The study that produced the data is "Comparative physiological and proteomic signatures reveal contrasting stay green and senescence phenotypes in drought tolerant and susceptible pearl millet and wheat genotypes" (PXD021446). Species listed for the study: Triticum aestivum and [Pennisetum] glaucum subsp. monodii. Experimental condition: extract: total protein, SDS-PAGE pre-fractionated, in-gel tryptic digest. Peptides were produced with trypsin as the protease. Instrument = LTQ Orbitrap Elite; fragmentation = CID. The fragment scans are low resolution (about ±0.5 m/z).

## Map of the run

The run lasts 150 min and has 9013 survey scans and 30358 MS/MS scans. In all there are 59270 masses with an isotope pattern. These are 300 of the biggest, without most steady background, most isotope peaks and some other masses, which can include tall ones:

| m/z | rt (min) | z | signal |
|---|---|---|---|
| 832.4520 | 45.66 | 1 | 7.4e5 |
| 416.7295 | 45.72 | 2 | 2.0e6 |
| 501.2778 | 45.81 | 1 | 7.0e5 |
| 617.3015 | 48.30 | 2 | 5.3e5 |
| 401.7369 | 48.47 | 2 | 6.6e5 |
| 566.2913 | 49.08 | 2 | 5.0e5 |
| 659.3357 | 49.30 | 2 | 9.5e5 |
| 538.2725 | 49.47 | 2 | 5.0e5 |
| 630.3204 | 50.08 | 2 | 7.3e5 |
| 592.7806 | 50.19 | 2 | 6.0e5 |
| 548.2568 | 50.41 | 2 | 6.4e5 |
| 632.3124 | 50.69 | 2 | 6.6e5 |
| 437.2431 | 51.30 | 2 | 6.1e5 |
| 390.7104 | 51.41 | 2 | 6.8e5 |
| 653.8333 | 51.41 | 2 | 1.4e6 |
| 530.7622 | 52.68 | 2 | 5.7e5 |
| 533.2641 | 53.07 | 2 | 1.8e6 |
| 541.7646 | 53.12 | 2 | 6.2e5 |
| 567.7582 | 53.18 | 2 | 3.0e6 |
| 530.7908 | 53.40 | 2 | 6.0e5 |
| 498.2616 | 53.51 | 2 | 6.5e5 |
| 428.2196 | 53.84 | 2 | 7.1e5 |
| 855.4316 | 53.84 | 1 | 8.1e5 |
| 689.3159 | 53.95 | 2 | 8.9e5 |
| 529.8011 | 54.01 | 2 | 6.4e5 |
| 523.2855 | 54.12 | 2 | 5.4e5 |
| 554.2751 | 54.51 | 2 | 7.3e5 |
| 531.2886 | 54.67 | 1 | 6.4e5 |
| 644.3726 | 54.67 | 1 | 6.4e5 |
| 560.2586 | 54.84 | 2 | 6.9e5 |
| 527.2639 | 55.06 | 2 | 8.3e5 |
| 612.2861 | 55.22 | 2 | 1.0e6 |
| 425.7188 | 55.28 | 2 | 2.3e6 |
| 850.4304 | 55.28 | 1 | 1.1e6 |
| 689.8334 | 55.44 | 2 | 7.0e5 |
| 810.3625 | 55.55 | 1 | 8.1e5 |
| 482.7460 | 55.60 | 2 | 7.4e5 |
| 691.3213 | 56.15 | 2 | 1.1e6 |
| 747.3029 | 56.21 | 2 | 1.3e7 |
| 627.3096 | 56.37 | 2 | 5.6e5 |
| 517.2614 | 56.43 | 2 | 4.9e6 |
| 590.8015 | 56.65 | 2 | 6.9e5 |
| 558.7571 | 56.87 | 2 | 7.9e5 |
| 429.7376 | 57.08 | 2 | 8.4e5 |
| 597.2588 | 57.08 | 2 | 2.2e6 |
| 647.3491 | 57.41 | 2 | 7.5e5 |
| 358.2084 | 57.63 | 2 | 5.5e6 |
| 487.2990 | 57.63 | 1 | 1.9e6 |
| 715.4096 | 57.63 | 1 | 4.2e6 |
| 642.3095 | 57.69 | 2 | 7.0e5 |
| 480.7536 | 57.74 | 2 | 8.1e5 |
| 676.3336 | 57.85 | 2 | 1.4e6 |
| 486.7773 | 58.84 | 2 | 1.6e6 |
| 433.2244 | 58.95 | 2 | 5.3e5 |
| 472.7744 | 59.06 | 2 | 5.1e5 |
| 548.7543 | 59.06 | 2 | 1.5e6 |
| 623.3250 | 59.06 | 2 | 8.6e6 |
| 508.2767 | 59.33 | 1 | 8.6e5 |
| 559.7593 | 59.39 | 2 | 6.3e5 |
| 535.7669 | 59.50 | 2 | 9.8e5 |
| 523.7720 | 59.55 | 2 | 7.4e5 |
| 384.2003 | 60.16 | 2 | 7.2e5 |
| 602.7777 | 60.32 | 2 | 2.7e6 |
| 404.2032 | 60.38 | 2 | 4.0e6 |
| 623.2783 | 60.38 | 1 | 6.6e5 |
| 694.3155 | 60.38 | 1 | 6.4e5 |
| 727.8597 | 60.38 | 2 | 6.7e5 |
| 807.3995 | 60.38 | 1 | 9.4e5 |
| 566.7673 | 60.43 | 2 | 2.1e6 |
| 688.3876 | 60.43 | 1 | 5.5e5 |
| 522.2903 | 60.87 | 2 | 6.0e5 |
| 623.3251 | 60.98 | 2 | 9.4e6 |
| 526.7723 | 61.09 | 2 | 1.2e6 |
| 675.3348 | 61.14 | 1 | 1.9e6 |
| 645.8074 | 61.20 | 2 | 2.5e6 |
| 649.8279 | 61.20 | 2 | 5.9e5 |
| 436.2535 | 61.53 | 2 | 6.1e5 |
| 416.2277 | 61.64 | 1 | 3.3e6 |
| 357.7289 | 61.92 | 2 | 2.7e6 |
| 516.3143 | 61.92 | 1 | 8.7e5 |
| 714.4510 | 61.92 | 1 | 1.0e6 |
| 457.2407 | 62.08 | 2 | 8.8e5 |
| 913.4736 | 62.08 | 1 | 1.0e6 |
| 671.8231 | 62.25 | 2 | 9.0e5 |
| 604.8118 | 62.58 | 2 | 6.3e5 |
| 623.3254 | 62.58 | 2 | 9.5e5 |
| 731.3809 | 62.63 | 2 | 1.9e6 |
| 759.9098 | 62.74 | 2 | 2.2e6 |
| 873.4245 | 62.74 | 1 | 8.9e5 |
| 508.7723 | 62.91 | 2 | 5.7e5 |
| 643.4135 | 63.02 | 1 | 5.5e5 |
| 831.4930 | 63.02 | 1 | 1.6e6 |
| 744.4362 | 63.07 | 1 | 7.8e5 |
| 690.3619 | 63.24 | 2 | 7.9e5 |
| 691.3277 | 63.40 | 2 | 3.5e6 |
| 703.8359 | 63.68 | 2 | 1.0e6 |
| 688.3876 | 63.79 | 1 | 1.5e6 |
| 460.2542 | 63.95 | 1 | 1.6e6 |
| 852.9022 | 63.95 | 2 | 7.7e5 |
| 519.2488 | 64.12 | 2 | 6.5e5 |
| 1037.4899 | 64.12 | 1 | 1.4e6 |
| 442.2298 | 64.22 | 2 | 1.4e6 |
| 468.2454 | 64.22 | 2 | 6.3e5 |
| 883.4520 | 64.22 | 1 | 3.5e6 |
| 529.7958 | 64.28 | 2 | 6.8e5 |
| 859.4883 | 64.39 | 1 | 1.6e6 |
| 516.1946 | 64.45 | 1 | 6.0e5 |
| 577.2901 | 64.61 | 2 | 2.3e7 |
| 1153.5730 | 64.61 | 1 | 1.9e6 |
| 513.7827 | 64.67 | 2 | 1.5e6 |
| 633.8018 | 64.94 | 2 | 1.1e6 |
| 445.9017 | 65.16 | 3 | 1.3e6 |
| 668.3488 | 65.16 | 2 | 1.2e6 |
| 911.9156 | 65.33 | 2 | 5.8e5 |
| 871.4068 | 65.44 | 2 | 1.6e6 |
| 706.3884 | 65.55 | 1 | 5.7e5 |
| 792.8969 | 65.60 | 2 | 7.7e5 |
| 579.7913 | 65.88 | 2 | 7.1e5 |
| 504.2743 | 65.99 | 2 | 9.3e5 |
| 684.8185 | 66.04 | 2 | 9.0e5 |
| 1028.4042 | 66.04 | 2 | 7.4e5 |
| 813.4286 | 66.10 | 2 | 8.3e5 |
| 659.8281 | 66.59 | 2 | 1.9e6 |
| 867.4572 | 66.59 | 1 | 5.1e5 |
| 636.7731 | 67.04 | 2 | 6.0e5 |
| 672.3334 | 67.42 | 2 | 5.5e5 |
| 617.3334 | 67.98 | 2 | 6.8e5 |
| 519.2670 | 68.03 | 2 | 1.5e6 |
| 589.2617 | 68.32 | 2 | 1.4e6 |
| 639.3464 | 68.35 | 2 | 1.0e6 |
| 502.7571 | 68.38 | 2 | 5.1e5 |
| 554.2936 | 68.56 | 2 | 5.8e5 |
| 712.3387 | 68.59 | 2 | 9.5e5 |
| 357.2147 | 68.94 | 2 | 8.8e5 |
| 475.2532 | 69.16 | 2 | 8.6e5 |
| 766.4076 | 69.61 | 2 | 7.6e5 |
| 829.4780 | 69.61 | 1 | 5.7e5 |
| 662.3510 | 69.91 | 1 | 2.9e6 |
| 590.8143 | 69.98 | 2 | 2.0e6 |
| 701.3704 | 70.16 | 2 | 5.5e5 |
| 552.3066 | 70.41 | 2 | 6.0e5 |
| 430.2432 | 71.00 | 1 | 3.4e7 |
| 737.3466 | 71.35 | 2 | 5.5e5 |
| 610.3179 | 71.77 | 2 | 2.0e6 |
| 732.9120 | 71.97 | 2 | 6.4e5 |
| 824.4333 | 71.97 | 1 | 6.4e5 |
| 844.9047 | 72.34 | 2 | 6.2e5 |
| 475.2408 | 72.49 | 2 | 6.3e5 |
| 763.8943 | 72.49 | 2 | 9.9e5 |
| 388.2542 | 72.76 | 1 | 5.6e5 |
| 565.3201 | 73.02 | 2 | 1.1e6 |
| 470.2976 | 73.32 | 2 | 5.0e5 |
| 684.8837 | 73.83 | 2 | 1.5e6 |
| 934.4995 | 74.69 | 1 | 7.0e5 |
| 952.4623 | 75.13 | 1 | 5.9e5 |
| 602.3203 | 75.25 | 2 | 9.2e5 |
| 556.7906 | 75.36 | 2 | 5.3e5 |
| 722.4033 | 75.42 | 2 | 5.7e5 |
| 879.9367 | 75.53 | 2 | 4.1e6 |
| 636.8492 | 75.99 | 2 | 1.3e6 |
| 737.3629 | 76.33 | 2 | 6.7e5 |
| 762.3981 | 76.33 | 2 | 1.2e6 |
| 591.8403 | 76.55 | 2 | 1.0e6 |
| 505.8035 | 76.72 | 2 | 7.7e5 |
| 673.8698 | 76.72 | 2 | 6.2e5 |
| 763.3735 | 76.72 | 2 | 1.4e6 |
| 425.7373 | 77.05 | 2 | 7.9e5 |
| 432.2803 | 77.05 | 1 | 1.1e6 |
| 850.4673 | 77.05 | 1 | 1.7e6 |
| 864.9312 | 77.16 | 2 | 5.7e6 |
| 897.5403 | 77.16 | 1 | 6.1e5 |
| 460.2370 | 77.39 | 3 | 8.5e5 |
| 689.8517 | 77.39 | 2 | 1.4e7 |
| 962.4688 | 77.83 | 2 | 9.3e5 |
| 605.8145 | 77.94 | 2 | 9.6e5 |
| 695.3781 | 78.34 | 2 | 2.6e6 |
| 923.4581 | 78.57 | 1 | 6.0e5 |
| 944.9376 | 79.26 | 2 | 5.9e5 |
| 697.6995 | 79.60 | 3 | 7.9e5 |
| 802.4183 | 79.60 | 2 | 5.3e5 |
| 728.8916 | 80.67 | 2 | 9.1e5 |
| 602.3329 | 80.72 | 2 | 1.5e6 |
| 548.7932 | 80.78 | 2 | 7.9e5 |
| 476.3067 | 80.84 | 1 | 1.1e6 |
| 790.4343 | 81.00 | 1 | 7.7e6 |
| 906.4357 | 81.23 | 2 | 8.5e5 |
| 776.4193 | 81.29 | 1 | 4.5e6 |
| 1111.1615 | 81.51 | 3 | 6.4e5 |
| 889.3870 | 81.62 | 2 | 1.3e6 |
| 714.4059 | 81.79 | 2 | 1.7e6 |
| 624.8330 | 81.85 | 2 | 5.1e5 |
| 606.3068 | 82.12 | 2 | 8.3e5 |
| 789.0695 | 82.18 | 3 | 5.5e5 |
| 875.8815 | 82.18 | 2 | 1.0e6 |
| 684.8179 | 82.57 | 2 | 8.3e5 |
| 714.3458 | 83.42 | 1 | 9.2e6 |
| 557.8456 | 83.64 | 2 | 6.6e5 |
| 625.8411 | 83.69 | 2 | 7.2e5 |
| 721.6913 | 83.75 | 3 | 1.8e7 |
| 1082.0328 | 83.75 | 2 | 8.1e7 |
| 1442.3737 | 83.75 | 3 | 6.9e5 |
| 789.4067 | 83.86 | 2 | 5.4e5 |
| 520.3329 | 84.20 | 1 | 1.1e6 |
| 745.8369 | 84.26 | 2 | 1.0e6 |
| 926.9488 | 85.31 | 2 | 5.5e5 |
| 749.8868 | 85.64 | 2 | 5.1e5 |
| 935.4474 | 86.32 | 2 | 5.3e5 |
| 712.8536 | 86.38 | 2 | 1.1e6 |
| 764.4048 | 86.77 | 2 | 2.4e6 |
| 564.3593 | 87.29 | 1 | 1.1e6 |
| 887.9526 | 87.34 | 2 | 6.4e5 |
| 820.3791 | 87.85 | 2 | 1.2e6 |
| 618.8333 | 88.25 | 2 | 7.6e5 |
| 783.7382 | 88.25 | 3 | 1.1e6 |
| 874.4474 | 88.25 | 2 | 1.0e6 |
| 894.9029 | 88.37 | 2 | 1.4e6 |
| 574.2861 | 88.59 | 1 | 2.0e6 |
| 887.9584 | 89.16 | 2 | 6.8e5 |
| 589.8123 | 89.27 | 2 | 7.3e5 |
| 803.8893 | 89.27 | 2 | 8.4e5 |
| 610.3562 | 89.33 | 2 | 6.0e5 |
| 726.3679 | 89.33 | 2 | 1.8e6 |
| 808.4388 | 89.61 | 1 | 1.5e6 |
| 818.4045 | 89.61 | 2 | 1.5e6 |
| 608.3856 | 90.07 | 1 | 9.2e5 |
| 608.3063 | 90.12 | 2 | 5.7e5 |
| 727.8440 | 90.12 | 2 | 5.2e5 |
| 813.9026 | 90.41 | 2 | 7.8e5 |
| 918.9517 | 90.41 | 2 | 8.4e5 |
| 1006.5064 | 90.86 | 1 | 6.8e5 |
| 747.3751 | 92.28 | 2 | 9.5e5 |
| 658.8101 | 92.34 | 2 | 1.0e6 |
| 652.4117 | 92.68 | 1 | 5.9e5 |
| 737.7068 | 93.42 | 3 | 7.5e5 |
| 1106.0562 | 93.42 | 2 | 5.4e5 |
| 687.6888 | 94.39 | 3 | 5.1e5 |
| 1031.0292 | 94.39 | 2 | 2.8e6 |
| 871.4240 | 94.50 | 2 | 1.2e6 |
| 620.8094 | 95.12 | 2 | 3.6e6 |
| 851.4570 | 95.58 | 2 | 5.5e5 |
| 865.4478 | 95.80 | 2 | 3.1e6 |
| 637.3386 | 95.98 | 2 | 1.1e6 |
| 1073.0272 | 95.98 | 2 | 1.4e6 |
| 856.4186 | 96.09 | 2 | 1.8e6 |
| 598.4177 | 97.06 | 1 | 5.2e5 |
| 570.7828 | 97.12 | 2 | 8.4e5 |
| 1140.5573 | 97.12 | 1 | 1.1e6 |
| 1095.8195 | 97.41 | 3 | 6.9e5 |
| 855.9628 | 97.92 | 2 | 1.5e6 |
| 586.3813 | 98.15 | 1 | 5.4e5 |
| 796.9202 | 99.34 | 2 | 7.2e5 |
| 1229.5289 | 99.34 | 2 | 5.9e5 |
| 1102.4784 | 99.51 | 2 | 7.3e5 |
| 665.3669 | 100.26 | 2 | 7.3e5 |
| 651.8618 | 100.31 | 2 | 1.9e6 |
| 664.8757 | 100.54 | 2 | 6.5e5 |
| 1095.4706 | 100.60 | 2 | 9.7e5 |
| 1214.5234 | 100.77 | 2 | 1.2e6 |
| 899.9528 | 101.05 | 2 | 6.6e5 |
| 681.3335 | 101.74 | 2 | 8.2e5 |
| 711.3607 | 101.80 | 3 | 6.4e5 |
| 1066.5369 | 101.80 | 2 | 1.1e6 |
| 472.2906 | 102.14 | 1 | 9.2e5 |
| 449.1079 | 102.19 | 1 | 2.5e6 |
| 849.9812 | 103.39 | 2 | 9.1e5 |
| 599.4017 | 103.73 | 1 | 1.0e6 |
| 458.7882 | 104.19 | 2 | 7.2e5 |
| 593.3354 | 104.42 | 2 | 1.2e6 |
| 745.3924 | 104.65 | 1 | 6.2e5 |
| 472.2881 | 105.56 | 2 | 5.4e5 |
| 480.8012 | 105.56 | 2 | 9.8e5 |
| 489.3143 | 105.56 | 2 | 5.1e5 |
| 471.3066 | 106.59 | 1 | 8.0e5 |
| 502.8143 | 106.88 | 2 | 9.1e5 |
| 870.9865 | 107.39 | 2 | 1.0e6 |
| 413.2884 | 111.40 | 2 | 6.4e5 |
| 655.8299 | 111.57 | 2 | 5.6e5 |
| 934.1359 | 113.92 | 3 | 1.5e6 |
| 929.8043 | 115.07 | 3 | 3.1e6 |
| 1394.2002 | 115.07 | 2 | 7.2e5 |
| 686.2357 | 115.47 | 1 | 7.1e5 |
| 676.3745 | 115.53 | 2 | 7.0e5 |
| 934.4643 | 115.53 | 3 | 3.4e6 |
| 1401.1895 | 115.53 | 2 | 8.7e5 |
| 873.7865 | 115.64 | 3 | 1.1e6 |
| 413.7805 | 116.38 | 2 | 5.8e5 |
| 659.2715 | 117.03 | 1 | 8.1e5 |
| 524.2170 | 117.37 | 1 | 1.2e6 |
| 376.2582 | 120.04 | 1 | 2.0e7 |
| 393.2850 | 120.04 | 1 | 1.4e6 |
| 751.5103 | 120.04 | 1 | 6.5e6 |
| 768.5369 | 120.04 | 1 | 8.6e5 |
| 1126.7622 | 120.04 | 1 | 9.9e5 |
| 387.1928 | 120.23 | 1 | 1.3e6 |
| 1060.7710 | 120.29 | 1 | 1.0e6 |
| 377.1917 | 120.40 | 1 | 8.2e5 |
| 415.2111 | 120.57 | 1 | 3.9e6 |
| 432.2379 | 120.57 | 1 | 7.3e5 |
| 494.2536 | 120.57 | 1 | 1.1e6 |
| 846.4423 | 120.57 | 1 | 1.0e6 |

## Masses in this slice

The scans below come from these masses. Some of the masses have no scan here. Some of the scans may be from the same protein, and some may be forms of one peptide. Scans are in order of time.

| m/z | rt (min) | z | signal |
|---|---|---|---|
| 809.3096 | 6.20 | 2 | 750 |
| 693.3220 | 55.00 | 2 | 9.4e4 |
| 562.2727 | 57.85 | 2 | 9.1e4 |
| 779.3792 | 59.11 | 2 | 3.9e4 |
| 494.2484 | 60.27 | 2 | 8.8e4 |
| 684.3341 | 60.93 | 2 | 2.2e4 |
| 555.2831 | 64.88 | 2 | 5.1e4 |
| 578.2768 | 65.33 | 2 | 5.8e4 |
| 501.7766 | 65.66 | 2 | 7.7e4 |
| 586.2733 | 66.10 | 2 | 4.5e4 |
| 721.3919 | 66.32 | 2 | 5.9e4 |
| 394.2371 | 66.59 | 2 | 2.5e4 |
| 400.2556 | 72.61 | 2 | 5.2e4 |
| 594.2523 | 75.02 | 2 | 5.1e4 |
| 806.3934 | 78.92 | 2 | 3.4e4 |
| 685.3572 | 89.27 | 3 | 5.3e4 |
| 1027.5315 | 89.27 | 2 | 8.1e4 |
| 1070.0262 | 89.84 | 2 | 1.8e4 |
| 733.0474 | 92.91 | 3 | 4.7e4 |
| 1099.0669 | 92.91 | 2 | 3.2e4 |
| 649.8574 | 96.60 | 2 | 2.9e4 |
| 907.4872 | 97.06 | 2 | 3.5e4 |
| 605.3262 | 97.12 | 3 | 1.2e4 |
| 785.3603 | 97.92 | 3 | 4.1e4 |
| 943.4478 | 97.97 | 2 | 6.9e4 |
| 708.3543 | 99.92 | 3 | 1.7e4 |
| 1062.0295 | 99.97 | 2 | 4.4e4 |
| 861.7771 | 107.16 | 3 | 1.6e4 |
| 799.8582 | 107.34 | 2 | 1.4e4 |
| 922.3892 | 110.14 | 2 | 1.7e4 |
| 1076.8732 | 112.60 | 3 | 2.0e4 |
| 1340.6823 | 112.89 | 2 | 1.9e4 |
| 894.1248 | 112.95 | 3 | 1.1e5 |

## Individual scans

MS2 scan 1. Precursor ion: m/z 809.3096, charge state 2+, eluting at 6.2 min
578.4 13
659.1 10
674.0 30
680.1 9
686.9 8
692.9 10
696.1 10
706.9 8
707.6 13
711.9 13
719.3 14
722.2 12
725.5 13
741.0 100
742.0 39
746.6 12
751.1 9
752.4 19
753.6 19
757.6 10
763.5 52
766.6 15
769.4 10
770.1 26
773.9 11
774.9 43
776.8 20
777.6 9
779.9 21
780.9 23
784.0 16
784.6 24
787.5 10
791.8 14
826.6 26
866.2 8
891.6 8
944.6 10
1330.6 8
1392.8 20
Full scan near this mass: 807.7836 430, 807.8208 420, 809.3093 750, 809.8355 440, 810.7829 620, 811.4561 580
Potential peptides: unassigned

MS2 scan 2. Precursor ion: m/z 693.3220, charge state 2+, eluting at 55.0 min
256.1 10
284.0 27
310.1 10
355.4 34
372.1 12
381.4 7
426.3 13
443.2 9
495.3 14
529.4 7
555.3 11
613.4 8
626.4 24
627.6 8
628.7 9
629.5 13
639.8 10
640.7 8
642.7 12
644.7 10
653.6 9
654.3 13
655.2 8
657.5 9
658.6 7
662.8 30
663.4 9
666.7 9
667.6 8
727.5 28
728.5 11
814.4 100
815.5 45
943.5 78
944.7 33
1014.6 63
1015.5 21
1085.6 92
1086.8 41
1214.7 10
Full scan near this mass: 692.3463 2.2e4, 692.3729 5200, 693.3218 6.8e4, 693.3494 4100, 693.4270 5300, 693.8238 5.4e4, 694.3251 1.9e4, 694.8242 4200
Potential peptides: no confident match

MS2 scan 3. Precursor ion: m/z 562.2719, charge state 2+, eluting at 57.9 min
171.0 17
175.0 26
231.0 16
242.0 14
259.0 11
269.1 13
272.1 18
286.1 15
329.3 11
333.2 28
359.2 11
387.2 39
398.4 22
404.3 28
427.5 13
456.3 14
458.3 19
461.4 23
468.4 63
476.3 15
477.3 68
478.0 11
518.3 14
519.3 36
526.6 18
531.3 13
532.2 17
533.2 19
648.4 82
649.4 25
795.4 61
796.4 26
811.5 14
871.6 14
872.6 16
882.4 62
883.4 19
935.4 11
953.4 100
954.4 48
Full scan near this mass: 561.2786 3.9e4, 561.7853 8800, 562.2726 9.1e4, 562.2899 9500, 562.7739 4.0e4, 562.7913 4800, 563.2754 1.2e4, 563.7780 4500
Potential peptides:
  AVASFDEASAR (0.99)
Annotated peaks: 171.0 b2, 175.0 y1, 242.0 b3, 329.3 b4, 333.2 y3, 387.2 y4-NH3, 398.4 y7(2+), 404.3 y4, 458.3 b5-H2O, 468.4 y9-H2O(2+), 476.3 b5, 477.3 y9(2+), 533.2 y5, 648.4 y6, 649.4 y6 isotope, 795.4 y7, 796.4 y7 isotope, 882.4 y8, 883.4 y8 isotope, 935.4 y9-H2O, 953.4 y9, 954.4 y9 isotope

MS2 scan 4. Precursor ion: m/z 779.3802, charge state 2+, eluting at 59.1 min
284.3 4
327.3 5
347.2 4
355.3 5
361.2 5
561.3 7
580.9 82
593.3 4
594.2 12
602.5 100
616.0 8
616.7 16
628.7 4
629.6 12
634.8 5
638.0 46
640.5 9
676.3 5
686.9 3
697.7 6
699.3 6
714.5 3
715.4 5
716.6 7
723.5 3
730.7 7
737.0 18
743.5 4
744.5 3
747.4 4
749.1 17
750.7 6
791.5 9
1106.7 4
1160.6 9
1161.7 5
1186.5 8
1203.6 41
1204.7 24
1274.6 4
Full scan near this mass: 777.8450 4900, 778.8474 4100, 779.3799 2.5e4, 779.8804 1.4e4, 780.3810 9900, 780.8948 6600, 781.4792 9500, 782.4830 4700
Potential peptides:
  LAVAPGSK(carb)DDAEGER (0.85)
Annotated peaks: 284.3 b3, 327.3 a4, 355.3 b4, 361.2 y3, 561.3 y5, 593.3 y11-H2O(2+), 602.5 y11(2+), 638.0 y12(2+), 676.3 y6, 791.5 y7, 1186.5 y11-NH3, 1203.6 y11, 1204.7 y11 isotope, 1274.6 y12

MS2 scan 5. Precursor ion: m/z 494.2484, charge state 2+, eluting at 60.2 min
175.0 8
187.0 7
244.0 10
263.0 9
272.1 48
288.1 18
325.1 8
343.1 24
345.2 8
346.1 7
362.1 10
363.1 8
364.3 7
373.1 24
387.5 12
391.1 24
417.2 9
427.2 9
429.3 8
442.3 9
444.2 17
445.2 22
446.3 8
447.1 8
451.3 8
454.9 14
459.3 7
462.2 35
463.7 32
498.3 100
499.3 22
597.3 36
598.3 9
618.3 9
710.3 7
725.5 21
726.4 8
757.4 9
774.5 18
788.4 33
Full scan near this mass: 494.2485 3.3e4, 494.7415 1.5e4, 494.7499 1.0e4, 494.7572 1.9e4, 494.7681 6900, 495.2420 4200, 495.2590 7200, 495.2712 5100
Potential peptides:
  FDGAVPEPR (0.99)
Annotated peaks: 263.0 b2, 272.1 y2, 373.1 b4-H2O, 391.1 b4, 498.3 y4, 499.3 y4 isotope, 597.3 y5, 598.3 y5 isotope, 725.5 y7, 726.4 y7 isotope

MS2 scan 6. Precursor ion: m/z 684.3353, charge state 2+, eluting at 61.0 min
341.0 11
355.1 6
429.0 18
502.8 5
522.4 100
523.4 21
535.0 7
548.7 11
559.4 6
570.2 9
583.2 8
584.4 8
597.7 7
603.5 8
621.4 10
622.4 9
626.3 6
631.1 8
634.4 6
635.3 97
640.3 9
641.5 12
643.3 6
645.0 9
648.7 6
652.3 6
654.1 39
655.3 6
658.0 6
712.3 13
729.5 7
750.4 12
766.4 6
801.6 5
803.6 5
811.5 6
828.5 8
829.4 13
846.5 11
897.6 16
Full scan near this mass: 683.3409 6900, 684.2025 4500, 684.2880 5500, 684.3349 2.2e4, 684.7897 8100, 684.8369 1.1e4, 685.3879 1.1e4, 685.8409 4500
Potential peptides:
  EVAK(carb)M(ox)EVPSYR (0.80)
  (carb)-EVAKM(ox)EVPSYR (0.05)
The peaks do not settle the modification site.
Annotated peaks (best match): 522.4 y4, 523.4 y4 isotope, 535.0 y8(2+), 603.5 y5-H2O, 621.4 y5, 729.5 b6-H2O, 750.4 y6, 828.5 b7-H2O, 829.4 b7-NH3, 846.5 b7, 897.6 y7

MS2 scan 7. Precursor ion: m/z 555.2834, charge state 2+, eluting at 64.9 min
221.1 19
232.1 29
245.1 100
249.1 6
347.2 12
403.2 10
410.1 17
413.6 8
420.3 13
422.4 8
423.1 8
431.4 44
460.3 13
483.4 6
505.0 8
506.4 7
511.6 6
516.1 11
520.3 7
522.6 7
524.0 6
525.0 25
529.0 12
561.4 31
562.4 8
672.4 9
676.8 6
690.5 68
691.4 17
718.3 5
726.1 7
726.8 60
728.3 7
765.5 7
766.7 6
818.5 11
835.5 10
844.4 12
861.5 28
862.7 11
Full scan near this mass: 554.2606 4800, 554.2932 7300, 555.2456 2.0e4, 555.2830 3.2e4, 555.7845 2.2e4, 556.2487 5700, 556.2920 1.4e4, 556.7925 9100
Potential peptides:
  TFK(carb)ETLDGR (0.90)
Annotated peaks: 221.1 a2, 232.1 y2, 249.1 b2, 347.2 y3, 403.2 b3-NH3, 420.3 b3, 422.4 y7-H2O(2+), 431.4 y7(2+), 460.3 y4, 505.0 y8(2+), 561.4 y5, 562.4 y5 isotope, 672.4 y6-H2O, 690.5 y6, 691.4 y6 isotope, 844.4 y7-NH3, 861.5 y7, 862.7 y7 isotope

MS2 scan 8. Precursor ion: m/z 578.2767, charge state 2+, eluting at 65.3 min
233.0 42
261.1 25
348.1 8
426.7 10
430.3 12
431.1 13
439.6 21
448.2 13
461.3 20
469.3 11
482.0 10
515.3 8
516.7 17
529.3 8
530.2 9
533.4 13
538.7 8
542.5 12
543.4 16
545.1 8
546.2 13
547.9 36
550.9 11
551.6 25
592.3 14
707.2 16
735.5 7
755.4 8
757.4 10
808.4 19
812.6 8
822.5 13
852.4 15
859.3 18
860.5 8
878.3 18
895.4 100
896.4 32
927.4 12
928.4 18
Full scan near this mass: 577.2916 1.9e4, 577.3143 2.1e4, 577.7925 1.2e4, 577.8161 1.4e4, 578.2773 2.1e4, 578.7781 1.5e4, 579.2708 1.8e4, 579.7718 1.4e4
Potential peptides:
  FLSTDMK(carb)DR (0.90)
Annotated peaks: 233.0 a2, 261.1 b2, 348.1 b3, 431.1 b4-H2O, 448.2 y7(2+), 461.3 y3, 546.2 b5-H2O, 592.3 y4, 707.2 y5, 808.4 y6, 878.3 y7-NH3, 895.4 y7, 896.4 y7 isotope

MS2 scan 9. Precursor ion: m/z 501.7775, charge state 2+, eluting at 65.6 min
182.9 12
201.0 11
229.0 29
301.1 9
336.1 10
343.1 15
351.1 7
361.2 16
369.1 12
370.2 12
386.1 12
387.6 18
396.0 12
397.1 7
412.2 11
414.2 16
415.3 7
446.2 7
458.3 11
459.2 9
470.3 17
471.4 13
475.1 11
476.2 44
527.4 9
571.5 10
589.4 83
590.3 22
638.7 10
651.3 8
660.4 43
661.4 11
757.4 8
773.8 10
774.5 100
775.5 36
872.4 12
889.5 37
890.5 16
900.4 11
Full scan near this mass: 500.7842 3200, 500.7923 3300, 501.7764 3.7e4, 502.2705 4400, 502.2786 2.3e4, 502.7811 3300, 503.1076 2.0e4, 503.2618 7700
Potential peptides:
  IDNALDTIK (0.99)
Annotated peaks: 229.0 b2, 343.1 b3, 361.2 y3, 386.1 a4, 387.6 y7(2+), 414.2 b4, 476.2 y4, 527.4 b5, 589.4 y5, 590.3 y5 isotope, 660.4 y6, 661.4 y6 isotope, 757.4 y7-NH3, 774.5 y7, 775.5 y7 isotope, 872.4 y8-NH3, 889.5 y8, 890.5 y8 isotope

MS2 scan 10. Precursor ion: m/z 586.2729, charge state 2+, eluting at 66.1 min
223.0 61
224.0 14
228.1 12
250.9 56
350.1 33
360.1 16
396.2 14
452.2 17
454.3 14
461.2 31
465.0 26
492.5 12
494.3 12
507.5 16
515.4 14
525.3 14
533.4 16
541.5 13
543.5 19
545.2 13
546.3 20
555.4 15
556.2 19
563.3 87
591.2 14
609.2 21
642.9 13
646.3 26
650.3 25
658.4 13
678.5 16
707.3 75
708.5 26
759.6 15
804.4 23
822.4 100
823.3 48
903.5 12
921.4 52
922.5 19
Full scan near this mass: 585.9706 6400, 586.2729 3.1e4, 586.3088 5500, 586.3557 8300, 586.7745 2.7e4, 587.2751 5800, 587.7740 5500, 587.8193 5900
Potential peptides:
  SYVDGSPSFGR (0.99)
Annotated peaks: 223.0 a2, 250.9 b2, 350.1 b3, 461.2 y9(2+), 465.0 b4, 546.3 y5-NH3, 563.3 y5, 591.2 b6-H2O, 609.2 b6, 650.3 y6, 707.3 y7, 708.5 y7 isotope, 822.4 y8, 823.3 y8 isotope, 921.4 y9, 922.5 y9 isotope

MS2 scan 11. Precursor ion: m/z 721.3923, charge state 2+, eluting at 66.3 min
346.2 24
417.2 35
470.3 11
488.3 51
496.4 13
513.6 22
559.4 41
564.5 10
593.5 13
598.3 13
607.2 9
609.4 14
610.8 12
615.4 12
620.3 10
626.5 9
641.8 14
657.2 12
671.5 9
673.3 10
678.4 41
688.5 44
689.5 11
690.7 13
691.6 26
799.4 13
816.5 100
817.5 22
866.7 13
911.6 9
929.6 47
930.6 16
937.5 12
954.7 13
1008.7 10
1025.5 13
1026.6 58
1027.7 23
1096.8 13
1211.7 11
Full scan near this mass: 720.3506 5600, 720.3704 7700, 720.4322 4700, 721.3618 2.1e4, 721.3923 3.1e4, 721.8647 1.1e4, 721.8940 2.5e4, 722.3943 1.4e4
Potential peptides:
  VIEK(carb)IQEAAANGR (0.90)
Annotated peaks: 346.2 y3, 417.2 y4, 470.3 y5-H2O, 488.3 y5, 496.4 b4-NH3, 513.6 b4 or b9(2+), 559.4 y6, 598.3 a5, 609.4 b5-NH3, 615.4 y11(2+), 626.5 b5, 671.5 y7-NH3, 688.5 y7, 689.5 y7 isotope, 799.4 y8-NH3, 816.5 y8, 817.5 y8 isotope, 866.7 b7-NH3, 911.6 y9-H2O, 929.6 y9, 930.6 y9 isotope, 937.5 b8-NH3, 954.7 b8, 1008.7 b9-NH3, 1025.5 b9, 1096.8 b10, 1211.7 y11-H2O

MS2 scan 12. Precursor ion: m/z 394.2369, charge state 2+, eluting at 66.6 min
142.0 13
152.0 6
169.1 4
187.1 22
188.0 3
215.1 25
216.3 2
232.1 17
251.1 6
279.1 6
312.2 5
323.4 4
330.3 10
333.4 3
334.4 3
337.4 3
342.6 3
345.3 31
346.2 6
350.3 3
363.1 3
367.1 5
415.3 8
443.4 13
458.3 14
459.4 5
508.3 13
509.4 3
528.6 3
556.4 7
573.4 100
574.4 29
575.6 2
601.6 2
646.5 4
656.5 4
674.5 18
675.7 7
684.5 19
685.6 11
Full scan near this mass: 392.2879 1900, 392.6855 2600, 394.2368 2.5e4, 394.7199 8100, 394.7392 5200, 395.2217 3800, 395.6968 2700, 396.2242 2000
Potential peptides:
  LTDILGR (0.45)
  ITDLLGR (0.45)
The sequence fits with Ile and with Leu.
Annotated peaks (best match): 187.1 a2, 215.1 b2 or y2-NH3, 232.1 y2, 312.2 b3-H2O, 330.3 b3, 345.3 y3, 415.3 a4, 443.4 b4, 458.3 y4, 459.4 y4 isotope, 573.4 y5, 574.4 y5 isotope, 656.5 y6-H2O, 674.5 y6, 675.7 y6 isotope

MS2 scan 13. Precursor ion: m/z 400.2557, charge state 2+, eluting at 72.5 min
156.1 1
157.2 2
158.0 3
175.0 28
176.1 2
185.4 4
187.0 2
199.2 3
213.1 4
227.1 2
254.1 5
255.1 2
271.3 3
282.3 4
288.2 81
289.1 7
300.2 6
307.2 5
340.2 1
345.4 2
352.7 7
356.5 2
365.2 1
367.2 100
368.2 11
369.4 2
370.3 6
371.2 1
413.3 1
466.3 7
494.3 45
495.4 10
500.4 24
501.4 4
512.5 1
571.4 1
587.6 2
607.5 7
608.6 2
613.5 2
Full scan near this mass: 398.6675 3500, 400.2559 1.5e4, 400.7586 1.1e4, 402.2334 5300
Potential peptides:
  EGLIVLR (0.40)
  EGIIVIR (0.40)
The sequence fits with Ile and with Leu.
Annotated peaks (best match): 175.0 y1, 282.3 b3-H2O, 288.2 y2, 300.2 b3, 370.3 y3-NH3, 371.2 y3-NH3 isotope, 494.3 b5-H2O, 495.4 b5-H2O isotope, 500.4 y4, 501.4 y4 isotope, 607.5 b6-H2O, 608.6 b6-H2O isotope, 613.5 y5

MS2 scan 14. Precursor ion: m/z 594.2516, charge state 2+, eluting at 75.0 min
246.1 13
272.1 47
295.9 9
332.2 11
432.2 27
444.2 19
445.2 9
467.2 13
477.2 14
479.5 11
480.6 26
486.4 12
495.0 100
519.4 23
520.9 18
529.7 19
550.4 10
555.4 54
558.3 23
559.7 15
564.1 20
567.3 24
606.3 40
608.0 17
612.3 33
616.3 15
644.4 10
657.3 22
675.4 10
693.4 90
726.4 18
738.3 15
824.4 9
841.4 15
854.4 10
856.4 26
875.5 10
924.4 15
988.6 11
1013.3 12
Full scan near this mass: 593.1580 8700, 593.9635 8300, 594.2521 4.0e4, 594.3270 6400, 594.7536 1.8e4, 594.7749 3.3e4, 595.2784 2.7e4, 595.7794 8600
Potential peptides:
  (ac)-SSDYSSSWAR (0.99)
Annotated peaks: 246.1 y2, 332.2 b3, 432.2 y3, 467.2 a4, 477.2 b4-H2O, 486.4 y8(2+), 495.0 b4, 529.7 y9(2+), 564.1 b5-H2O, 606.3 y5, 693.4 y6, 738.3 b7-H2O, 856.4 y7, 924.4 b8-H2O, 1013.3 b9

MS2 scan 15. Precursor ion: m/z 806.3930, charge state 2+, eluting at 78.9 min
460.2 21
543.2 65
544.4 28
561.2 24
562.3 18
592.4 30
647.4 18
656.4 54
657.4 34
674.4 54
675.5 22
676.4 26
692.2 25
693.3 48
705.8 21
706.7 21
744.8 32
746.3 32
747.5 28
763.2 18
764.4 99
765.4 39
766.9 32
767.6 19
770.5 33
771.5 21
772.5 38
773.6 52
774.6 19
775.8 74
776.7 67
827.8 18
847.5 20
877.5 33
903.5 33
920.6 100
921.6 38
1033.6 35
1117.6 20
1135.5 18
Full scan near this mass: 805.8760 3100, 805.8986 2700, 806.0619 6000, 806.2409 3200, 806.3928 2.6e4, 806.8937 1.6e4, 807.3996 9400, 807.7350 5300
Potential peptides:
  EGYQTLLNTDMK(carb)R (0.35)
Annotated peaks: 460.2 b4-H2O or y3-NH3, 561.2 b5-H2O, 592.4 y4, 674.4 b6-H2O, 675.5 b6-H2O isotope, 676.4 y5-NH3, 692.2 b6, 693.3 y5, 920.6 y7, 921.6 y7 isotope, 1033.6 y8, 1117.6 b10-H2O or y9-NH3, 1135.5 b10

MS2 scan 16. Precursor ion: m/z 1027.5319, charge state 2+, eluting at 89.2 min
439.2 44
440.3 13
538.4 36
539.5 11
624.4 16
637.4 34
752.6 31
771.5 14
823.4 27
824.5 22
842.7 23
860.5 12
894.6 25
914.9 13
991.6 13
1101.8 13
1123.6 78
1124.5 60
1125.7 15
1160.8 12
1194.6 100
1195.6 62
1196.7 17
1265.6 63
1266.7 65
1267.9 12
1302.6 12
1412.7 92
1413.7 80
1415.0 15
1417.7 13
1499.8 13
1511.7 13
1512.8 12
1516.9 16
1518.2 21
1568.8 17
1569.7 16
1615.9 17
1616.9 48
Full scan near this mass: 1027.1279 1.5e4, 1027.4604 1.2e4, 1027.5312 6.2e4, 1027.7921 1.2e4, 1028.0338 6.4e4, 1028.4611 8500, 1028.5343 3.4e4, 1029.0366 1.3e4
Potential peptides:
  LLATSGVFAADNAADVVTYR (0.99)
Annotated peaks: 439.2 y3, 440.3 y3 isotope, 538.4 y4, 539.5 y4 isotope, 624.4 b7-H2O, 637.4 y5, 752.6 y6, 771.5 b8-H2O, 823.4 y7, 842.7 b9-H2O, 860.5 b9, 894.6 y8, 991.6 y9-NH3, 1123.6 y10, 1124.5 y10 isotope, 1194.6 y11, 1195.6 y11 isotope, 1265.6 y12, 1302.6 b14, 1412.7 y13, 1413.7 y13 isotope, 1417.7 b15, 1499.8 b16-NH3, 1511.7 y14, 1512.8 y14 isotope, 1516.9 b16, 1568.8 y15, 1569.7 y15 isotope, 1615.9 b17

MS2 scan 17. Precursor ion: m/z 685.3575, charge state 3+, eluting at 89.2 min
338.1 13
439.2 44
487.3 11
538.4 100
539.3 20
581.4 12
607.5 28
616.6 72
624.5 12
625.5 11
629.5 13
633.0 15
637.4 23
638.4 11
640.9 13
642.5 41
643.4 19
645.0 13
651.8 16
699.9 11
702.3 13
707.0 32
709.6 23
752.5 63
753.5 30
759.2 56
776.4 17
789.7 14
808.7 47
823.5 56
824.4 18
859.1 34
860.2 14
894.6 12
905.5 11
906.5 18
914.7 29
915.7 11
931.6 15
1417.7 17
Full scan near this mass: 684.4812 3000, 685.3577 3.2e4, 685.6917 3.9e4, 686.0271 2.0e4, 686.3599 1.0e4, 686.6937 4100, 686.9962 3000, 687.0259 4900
Same neutral mass as scan 16, at another charge and at about the same time. The peaks in common include scan 16's b15, y3, y4, y5, y6, y7 and y8.
Potential peptides:
  LLATSGVFAADNAADVVTYR (0.99)
Annotated peaks: 338.1 y2, 439.2 y3, 538.4 y4, 539.3 y4 isotope, 607.5 b13-H2O(2+), 616.6 b13(2+), 624.5 b7-H2O or y12-H2O(2+), 637.4 y5, 638.4 y5 isotope, 642.5 b7, 643.4 b7 isotope, 651.8 b14(2+), 707.0 y13(2+), 709.6 b15(2+), 752.5 y6, 753.5 y6 isotope, 759.2 b16(2+), 789.7 b8, 808.7 b17(2+), 823.5 y7, 824.4 y7 isotope, 859.1 b18(2+), 894.6 y8, 905.5 y18-H2O(2+), 914.7 y18(2+), 931.6 b10 or b19-H2O(2+), 1417.7 b15

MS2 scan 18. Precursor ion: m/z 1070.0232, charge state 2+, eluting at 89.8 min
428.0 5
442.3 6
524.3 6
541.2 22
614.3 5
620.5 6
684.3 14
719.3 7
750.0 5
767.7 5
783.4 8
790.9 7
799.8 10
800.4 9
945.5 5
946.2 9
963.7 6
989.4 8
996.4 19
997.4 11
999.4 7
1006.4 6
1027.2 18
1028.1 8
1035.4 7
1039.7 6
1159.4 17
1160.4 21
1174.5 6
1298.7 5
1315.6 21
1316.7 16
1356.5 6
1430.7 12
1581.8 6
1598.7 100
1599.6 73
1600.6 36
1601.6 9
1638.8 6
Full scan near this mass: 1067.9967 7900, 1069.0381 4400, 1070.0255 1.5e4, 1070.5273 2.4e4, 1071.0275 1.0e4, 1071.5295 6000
Potential peptides:
  VIDNVPADGVVNYVAGDM(ox)FK (0.90)
Annotated peaks: 442.3 b4, 524.3 b5-NH3, 541.2 b5, 684.3 y6, 783.4 y7, 790.9 y15-H2O(2+), 799.8 y15(2+), 1159.4 y10, 1298.7 y12-NH3, 1315.6 y12, 1316.7 y12 isotope, 1356.5 b13, 1430.7 y13, 1581.8 y15-NH3, 1598.7 y15, 1599.6 y15 isotope

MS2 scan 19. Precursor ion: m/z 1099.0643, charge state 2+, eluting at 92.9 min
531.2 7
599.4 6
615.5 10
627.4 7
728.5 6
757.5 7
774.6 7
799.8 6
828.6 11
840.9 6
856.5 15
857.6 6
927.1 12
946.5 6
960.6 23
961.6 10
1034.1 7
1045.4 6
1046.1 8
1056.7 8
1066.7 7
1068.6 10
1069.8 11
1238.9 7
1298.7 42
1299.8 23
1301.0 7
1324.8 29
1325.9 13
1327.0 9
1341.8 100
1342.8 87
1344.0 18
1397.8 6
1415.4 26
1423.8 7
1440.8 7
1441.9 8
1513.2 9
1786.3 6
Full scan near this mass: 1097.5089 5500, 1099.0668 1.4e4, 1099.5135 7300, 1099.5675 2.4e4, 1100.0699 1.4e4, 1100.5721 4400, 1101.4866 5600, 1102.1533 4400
Potential peptides:
  LQEEWAVPLK(carb)SVQDINER (0.40)
Annotated peaks: 774.6 y6, 828.6 a7, 856.5 b7, 857.6 b7 isotope, 960.6 y8, 961.6 y8 isotope, 1066.7 b9, 1324.8 b11, 1325.9 b11 isotope, 1341.8 y11, 1342.8 y11 isotope, 1440.8 y12

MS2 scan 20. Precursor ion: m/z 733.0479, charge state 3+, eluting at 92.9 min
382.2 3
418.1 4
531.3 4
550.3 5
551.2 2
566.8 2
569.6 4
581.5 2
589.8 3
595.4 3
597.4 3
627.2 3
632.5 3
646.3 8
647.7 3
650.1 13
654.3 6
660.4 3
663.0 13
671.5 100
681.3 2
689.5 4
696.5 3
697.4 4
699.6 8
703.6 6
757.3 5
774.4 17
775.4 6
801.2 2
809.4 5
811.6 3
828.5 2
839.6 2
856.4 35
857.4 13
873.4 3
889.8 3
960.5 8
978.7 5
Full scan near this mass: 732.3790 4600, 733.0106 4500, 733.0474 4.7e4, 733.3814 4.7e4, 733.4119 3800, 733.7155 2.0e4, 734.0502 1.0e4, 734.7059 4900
Potential peptides:
  LQEEWAVPLK(carb)SVQDINER (0.90)
Annotated peaks: 418.1 y3, 531.3 y4, 646.3 y5, 663.0 b11(2+), 671.5 y11(2+), 774.4 y6, 775.4 y6 isotope, 856.4 b7, 857.4 b7 isotope, 873.4 y7, 960.5 y8, 978.7 y16(2+)

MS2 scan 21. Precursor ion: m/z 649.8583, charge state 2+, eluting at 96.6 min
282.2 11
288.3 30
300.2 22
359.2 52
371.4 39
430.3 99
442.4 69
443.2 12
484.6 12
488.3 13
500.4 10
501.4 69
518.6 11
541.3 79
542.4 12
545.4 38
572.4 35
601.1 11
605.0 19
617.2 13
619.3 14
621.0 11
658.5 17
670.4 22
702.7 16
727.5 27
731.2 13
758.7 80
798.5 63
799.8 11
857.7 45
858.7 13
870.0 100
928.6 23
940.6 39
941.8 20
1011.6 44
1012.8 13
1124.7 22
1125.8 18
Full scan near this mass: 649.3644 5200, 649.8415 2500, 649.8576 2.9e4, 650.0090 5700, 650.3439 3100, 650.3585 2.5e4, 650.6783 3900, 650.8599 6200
Potential peptides:
  (ac)-ASVAAVEGAAAALR (0.99)
Annotated peaks: 282.2 b3-H2O, 288.3 y2, 300.2 b3, 359.2 y3, 371.4 b4, 430.3 y4, 442.4 b5, 443.2 b5 isotope, 500.4 y11(2+), 501.4 y5, 541.3 b6, 542.4 b6 isotope, 572.4 y6, 670.4 b7, 727.5 b8, 758.7 y8, 798.5 b9, 857.7 y9, 858.7 y9 isotope, 928.6 y10, 940.6 b11, 941.8 b11 isotope, 1011.6 b12, 1012.8 b12 isotope, 1124.7 b13, 1125.8 b13 isotope

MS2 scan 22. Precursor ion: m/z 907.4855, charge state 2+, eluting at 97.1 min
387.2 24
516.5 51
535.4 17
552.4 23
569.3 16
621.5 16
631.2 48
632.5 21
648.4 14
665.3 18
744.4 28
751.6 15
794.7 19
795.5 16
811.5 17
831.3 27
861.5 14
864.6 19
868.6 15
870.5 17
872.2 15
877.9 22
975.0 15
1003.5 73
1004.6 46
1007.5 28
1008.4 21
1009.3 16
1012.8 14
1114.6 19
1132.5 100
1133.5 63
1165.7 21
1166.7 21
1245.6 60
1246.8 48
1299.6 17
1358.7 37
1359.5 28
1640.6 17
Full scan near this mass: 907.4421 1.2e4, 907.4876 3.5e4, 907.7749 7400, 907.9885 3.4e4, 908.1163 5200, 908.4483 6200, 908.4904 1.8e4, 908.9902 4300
Potential peptides:
  NVAK(carb)LIEDGSLDELVR (0.90)
Annotated peaks: 387.2 y3, 569.3 b5, 631.2 y5, 665.3 b6-NH3, 744.4 y6, 811.5 b7, 831.3 y7, 870.5 y8-H2O, 1003.5 y9, 1004.6 y9 isotope, 1132.5 y10, 1133.5 y10 isotope, 1245.6 y11, 1246.8 y11 isotope, 1358.7 y12, 1359.5 y12 isotope

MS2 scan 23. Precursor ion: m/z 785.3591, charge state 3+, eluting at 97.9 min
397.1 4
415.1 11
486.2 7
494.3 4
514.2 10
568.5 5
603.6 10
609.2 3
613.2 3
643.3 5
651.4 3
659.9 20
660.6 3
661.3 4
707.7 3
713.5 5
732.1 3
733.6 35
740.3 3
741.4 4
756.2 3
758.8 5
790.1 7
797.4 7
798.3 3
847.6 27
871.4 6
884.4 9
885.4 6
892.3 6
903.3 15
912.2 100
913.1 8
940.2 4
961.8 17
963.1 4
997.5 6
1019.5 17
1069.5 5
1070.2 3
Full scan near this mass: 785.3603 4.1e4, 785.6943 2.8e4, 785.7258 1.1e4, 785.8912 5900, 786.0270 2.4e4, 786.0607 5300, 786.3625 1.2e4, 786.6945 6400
Potential peptides:
  ESTDVEDLFIAHISGMDTM(ox)AR (0.95)
  ESTDVEDLFIAHISGM(ox)DTMAR (0.05)
The peaks do not settle the modification site.
Annotated peaks (best match): 415.1 b4-H2O, 494.3 y4, 514.2 b5-H2O, 603.6 y11(2+), 609.2 y5, 643.3 b6-H2O, 659.9 y12(2+), 661.3 b6, 733.6 y13(2+), 740.3 y6, 790.1 y14(2+), 797.4 y7, 798.3 y7 isotope, 847.6 y15(2+), 871.4 b8-H2O, 884.4 y8, 885.4 y8 isotope, 903.3 y16-H2O(2+) or y16-NH3(2+), 912.2 y16(2+), 961.8 y17(2+), 997.5 y9, 1069.5 y19(2+)

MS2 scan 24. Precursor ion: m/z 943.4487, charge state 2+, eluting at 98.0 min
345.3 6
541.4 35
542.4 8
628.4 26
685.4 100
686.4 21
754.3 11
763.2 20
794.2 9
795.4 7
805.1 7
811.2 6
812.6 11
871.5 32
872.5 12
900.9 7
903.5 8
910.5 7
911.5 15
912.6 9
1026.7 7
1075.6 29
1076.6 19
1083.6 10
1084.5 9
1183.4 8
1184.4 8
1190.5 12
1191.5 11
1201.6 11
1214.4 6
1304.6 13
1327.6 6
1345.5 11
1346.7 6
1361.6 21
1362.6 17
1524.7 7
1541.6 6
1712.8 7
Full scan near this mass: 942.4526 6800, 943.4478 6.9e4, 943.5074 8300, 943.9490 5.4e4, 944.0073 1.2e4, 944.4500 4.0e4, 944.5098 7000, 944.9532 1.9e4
Potential peptides:
  FDVYGNDFGWGSPVAVR (0.99)
Annotated peaks: 345.3 y3, 541.4 y5, 542.4 y5 isotope, 628.4 y6, 685.4 y7, 686.4 y7 isotope, 763.2 y14(2+), 794.2 b7-NH3, 811.2 b7, 812.6 y15(2+), 871.5 y8, 872.5 y8 isotope, 910.5 y9-H2O, 911.5 y9-NH3, 912.6 y9-NH3 isotope, 1075.6 y10, 1076.6 y10 isotope, 1183.4 b10-H2O, 1184.4 b10-NH3, 1190.5 y11, 1191.5 y11 isotope, 1201.6 b10, 1304.6 y12, 1327.6 b12-H2O, 1345.5 b12, 1346.7 b12 isotope, 1361.6 y13, 1362.6 y13 isotope, 1541.6 b14

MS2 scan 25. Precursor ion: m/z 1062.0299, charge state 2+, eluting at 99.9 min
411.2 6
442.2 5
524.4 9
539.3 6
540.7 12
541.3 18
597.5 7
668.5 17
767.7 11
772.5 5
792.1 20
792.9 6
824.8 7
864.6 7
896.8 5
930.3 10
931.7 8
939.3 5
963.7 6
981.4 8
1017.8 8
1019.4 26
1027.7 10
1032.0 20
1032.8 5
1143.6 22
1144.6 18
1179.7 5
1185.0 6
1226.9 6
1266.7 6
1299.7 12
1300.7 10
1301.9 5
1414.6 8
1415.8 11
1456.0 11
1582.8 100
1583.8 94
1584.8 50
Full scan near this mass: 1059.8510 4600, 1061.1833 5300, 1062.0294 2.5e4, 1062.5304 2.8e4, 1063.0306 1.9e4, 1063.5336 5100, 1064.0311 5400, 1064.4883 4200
Compared with scan 18, the neutral mass is about 15.99 Da lighter. Recurring here: that scan's b4 and b5. Moved by the same mass: scan 18's y6 to 668.5, y7 to 767.7, y10 to 1143.6, y12 to 1299.7, y13 to 1414.6.
Potential peptides:
  VIDNVPADGVVNYVAGDMFK (0.99)
Annotated peaks: 442.2 b4, 524.4 b5-NH3, 541.3 b5, 597.5 y5, 668.5 y6, 767.7 y7, 792.1 y15(2+), 864.6 b9-NH3, 930.3 y8, 963.7 b10-NH3, 1027.7 y9-NH3, 1143.6 y10, 1144.6 y10 isotope, 1299.7 y12, 1300.7 y12 isotope, 1414.6 y13, 1456.0 b14, 1582.8 y15

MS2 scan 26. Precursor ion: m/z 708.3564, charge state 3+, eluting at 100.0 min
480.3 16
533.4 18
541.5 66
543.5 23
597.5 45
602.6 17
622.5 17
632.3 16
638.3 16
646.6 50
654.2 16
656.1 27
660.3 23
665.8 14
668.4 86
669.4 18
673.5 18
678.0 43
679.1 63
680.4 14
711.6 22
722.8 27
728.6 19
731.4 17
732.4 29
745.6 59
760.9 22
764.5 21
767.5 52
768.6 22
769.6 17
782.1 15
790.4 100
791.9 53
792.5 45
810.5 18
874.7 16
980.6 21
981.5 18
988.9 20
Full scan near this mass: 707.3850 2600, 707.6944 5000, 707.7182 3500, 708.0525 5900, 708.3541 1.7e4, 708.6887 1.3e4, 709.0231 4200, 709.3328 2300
The same neutral mass as scan 25, at another charge and at about the same time. Recurring here: that scan's b5, y6, y7 and y15(2+).
Potential peptides:
  VIDNVPADGVVNYVAGDMFK (0.90)
Annotated peaks: 541.5 b5, 597.5 b12(2+) or y5, 638.3 b6, 668.4 y6, 669.4 y6 isotope, 679.1 b13(2+), 728.6 b14(2+), 767.5 y7, 768.6 y7 isotope, 791.9 y15(2+), 980.6 b10

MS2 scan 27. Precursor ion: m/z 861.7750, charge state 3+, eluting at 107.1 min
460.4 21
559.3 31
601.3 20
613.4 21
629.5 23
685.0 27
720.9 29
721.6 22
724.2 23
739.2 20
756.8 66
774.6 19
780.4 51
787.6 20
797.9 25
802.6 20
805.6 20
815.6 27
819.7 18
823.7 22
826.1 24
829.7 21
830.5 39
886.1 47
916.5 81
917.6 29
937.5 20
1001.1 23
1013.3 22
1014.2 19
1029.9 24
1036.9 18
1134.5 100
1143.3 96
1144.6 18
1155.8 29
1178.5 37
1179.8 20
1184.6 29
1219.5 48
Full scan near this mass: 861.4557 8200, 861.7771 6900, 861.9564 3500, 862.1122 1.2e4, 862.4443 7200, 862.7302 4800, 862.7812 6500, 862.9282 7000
Potential peptides:
  DIAPDGK(carb)TLAETNANLDEIVELAK (0.30)
Annotated peaks: 460.4 y4, 559.3 y5, 720.9 b14(2+), 815.6 y15(2+), 823.7 y23(3+), 916.5 y8, 917.6 y8 isotope, 937.5 b9-NH3, 1013.3 b19(2+), 1036.9 y19(2+), 1178.5 y22(2+), 1219.5 b23(2+)

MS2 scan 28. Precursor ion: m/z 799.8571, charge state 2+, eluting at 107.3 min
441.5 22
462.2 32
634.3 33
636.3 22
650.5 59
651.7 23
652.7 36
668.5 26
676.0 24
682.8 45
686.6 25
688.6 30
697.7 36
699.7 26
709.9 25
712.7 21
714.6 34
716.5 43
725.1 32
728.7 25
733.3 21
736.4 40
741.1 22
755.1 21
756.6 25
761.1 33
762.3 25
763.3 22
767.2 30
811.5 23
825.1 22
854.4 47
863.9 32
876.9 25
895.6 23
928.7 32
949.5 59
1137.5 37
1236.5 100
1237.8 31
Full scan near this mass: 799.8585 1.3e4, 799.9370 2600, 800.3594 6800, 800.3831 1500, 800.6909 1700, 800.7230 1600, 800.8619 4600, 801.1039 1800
Potential peptides:
  LLADEEFMGMVGATD (0.90)
Annotated peaks: 462.2 y5, 650.5 y7, 928.7 y9, 949.5 b8, 1137.5 b10, 1236.5 b11

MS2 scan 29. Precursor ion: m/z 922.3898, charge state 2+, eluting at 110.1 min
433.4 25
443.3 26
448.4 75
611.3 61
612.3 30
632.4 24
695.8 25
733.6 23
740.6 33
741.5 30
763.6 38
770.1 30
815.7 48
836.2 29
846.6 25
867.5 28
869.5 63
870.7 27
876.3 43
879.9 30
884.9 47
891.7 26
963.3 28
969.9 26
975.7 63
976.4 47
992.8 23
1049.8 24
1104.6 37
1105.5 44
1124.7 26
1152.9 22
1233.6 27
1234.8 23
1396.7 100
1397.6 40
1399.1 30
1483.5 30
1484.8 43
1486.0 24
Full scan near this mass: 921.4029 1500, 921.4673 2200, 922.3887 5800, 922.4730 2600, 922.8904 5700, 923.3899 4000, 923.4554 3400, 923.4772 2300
Potential peptides:
  (ac)-METVEEDVEEYSWR (0.99)
Annotated peaks: 448.4 y3, 611.3 y4, 612.3 y4 isotope, 632.4 b5, 733.6 a6, 740.6 y5, 836.2 y13(2+), 869.5 y6, 870.7 y6 isotope, 876.3 b7, 975.7 b8, 1104.6 b9, 1233.6 b10, 1234.8 b10 isotope, 1396.7 b11, 1397.6 b11 isotope, 1483.5 b12

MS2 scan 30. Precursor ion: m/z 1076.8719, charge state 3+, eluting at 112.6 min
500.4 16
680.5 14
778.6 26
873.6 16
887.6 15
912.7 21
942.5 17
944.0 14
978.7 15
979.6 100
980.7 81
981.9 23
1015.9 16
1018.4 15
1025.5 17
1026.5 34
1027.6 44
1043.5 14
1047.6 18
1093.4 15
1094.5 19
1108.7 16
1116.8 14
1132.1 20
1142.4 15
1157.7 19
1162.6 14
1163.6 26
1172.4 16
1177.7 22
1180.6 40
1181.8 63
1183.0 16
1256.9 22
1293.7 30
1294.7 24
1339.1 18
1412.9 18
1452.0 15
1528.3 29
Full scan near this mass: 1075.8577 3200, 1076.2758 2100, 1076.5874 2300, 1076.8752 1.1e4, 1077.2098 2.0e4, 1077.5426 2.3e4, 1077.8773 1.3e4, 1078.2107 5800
Potential peptides:
  SEFEGLLEK(carb)TPTEVNAFLSNPTTYISAAR (0.35)
Annotated peaks: 680.5 y6, 887.6 b8-H2O, 979.6 y9, 1026.5 y19(2+), 1093.4 y10, 1116.8 b20-H2O(2+), 1162.6 y21(2+) or y11-H2O, 1163.6 y11-NH3, 1177.7 b10, 1180.6 y11, 1293.7 y12, 1294.7 y12 isotope

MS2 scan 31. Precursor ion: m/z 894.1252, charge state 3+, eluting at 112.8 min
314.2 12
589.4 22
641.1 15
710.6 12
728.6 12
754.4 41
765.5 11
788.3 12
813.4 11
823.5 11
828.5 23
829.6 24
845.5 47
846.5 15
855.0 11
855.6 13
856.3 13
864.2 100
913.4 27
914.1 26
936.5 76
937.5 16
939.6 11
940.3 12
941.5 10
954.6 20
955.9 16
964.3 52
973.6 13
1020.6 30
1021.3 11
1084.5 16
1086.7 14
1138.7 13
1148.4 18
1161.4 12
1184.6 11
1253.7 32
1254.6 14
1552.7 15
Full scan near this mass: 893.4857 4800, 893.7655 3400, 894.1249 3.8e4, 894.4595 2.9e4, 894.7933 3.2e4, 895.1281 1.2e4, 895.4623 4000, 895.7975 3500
Potential peptides:
  (ac)-AAEAQQLTVPTEAELLQGQADLWR (0.99)
Annotated peaks: 314.2 b3, 589.4 y4, 754.4 b7, 788.3 y6, 828.5 y7-NH3, 845.5 y7, 846.5 y7 isotope, 855.6 b8, 864.2 y15(2+), 936.5 b9-H2O, 937.5 b9-H2O isotope, 954.6 b9, 964.3 y17(2+), 973.6 y8, 1020.6 y18(2+), 1084.5 y19(2+), 1086.7 y9, 1184.6 y21(2+), 1253.7 b23(2+)

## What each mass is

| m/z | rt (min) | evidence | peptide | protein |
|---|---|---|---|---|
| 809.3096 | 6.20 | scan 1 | unlabelled | - |
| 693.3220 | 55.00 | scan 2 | unlabelled | - |
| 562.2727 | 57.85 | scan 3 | AVASFDEASAR | Acetyltransferase (A0A3B6DJ26) |
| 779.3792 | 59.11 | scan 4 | LAVAPGSK(carb)DDAEGER | Acetyltransferase (A0A3B6DJ26) |
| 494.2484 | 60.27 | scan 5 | FDGAVPEPR | Sulfurtransferase (A0A9R1HR74) |
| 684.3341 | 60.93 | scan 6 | EVAK(carb)M(ox)EVPSYR (site uncertain) | UBA1 (or a close relative) |
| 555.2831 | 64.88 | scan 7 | TFK(carb)ETLDGR | ATP synthase protein MI25 (P68538) |
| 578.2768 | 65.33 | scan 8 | FLSTDMK(carb)DR | ATP synthase protein MI25 (P68538) (or a close relative) |
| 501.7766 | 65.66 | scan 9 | IDNALDTIK | Methylenetetrahydrofolate reductase (W5FX66) |
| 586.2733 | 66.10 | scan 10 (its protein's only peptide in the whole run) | SYVDGSPSFGR | Phosphoinositide phosphatase SAC9 (A0A3B6LFA8) (rests on one peptide) |
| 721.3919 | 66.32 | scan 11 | VIEK(carb)IQEAAANGR | Methylenetetrahydrofolate reductase (W5FX66) |
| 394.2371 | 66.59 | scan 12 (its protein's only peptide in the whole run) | LTDILGR (I or L uncertain) | H(+)/Pi cotransporter (A0A3B6TCX7) (rests on one peptide) |
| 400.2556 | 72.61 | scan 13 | EGLIVLR (only a guess) | ATP synthase protein MI25 (P68538), if the peptide is right |
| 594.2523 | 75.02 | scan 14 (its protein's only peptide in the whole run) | (ac)-SSDYSSSWAR | V-ATPase proteolipid subunit C-like domain-containing protein (A0A077S152) (rests on one peptide) |
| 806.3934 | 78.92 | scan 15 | EGYQTLLNTDMK(carb)R (only a guess) | Xylose isomerase (A0A9R1EPH2), if the peptide is right |
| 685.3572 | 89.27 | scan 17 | LLATSGVFAADNAADVVTYR | O-methyltransferase ZRP4 (A0A3B6HZR3) |
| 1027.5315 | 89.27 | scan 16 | LLATSGVFAADNAADVVTYR | O-methyltransferase ZRP4 (A0A3B6HZR3) |
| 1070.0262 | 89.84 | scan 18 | VIDNVPADGVVNYVAGDM(ox)FK | O-methyltransferase ZRP4 (A0A3B6HZR3) |
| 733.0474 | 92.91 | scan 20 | LQEEWAVPLK(carb)SVQDINER | Methylenetetrahydrofolate reductase (W5FX66) |
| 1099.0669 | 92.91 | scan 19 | LQEEWAVPLK(carb)SVQDINER (only a guess) | Methylenetetrahydrofolate reductase (W5FX66), if the peptide is right |
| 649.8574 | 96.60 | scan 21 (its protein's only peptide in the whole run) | (ac)-ASVAAVEGAAAALR | Pyridoxal phosphate homeostasis protein (A0A9R1DAG7) (rests on one peptide) |
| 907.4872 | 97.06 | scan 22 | NVAK(carb)LIEDGSLDELVR | Xylose isomerase (A0A9R1EPH2) |
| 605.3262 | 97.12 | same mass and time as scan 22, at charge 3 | NVAK(carb)LIEDGSLDELVR | Xylose isomerase (A0A9R1EPH2) |
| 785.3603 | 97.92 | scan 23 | ESTDVEDLFIAHISGMDTM(ox)AR (site uncertain) | Xylose isomerase (A0A9R1EPH2) |
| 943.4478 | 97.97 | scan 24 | FDVYGNDFGWGSPVAVR | Acetyltransferase (A0A3B6DJ26) |
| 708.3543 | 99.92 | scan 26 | VIDNVPADGVVNYVAGDMFK | O-methyltransferase ZRP4 (A0A3B6HZR3) |
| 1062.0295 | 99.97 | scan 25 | VIDNVPADGVVNYVAGDMFK | O-methyltransferase ZRP4 (A0A3B6HZR3) |
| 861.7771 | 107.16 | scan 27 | DIAPDGK(carb)TLAETNANLDEIVELAK (only a guess) | Xylose isomerase (A0A9R1EPH2), if the peptide is right |
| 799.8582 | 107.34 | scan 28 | LLADEEFMGMVGATD | Acetyltransferase (A0A3B6DJ26) |
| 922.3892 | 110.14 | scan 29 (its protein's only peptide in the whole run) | (ac)-METVEEDVEEYSWR | UspA domain-containing protein (A0A9R1ILJ5) (rests on one peptide) |
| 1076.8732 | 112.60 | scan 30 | SEFEGLLEK(carb)TPTEVNAFLSNPTTYISAAR (only a guess) | UBA1 (or a close relative), if the peptide is right |
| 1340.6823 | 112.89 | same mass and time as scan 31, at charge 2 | (ac)-AAEAQQLTVPTEAELLQGQADLWR | O-methyltransferase ZRP4 (A0A3B6HZR3) |
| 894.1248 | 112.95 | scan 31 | (ac)-AAEAQQLTVPTEAELLQGQADLWR | O-methyltransferase ZRP4 (A0A3B6HZR3) |

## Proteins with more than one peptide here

- Scans 3, 4, 24 and 28: 4 peptides of Acetyltransferase (LOC123050069, A0A3B6DJ26, Triticum aestivum). These scans cover residues 84-98, 356-366, 402-418 and 455-469 of its 469 residues.
- Scans 7 and 8: 2 peptides of ATP synthase protein MI25 (P68538, Triticum aestivum). These scans cover residues 3-11 and 56-64 of its 192 residues. 1 of the peptides could also come from a close relative. Scan 13 may belong here too.
- Scans 9, 11 and 20: 3 peptides of Methylenetetrahydrofolate reductase (LOC123105606, W5FX66, Triticum aestivum). These scans cover residues 3-15, 92-100 and 380-397 of its 594 residues. Scan 19 may belong here too.
- Scans 16, 17, 18, 25, 26 and 31: 3 peptides of O-methyltransferase ZRP4 (LOC123086879, A0A3B6HZR3, Triticum aestivum). These scans cover residues 2-25, 80-99 and 236-255 of its 364 residues.
- Scans 22 and 23: 2 peptides of Xylose isomerase (CAMPLR22A2D_LOCUS1025, A0A9R1EPH2, Triticum aestivum). These scans cover residues 389-409 and 413-428 of its 480 residues. Scans 15 and 27 may belong here too.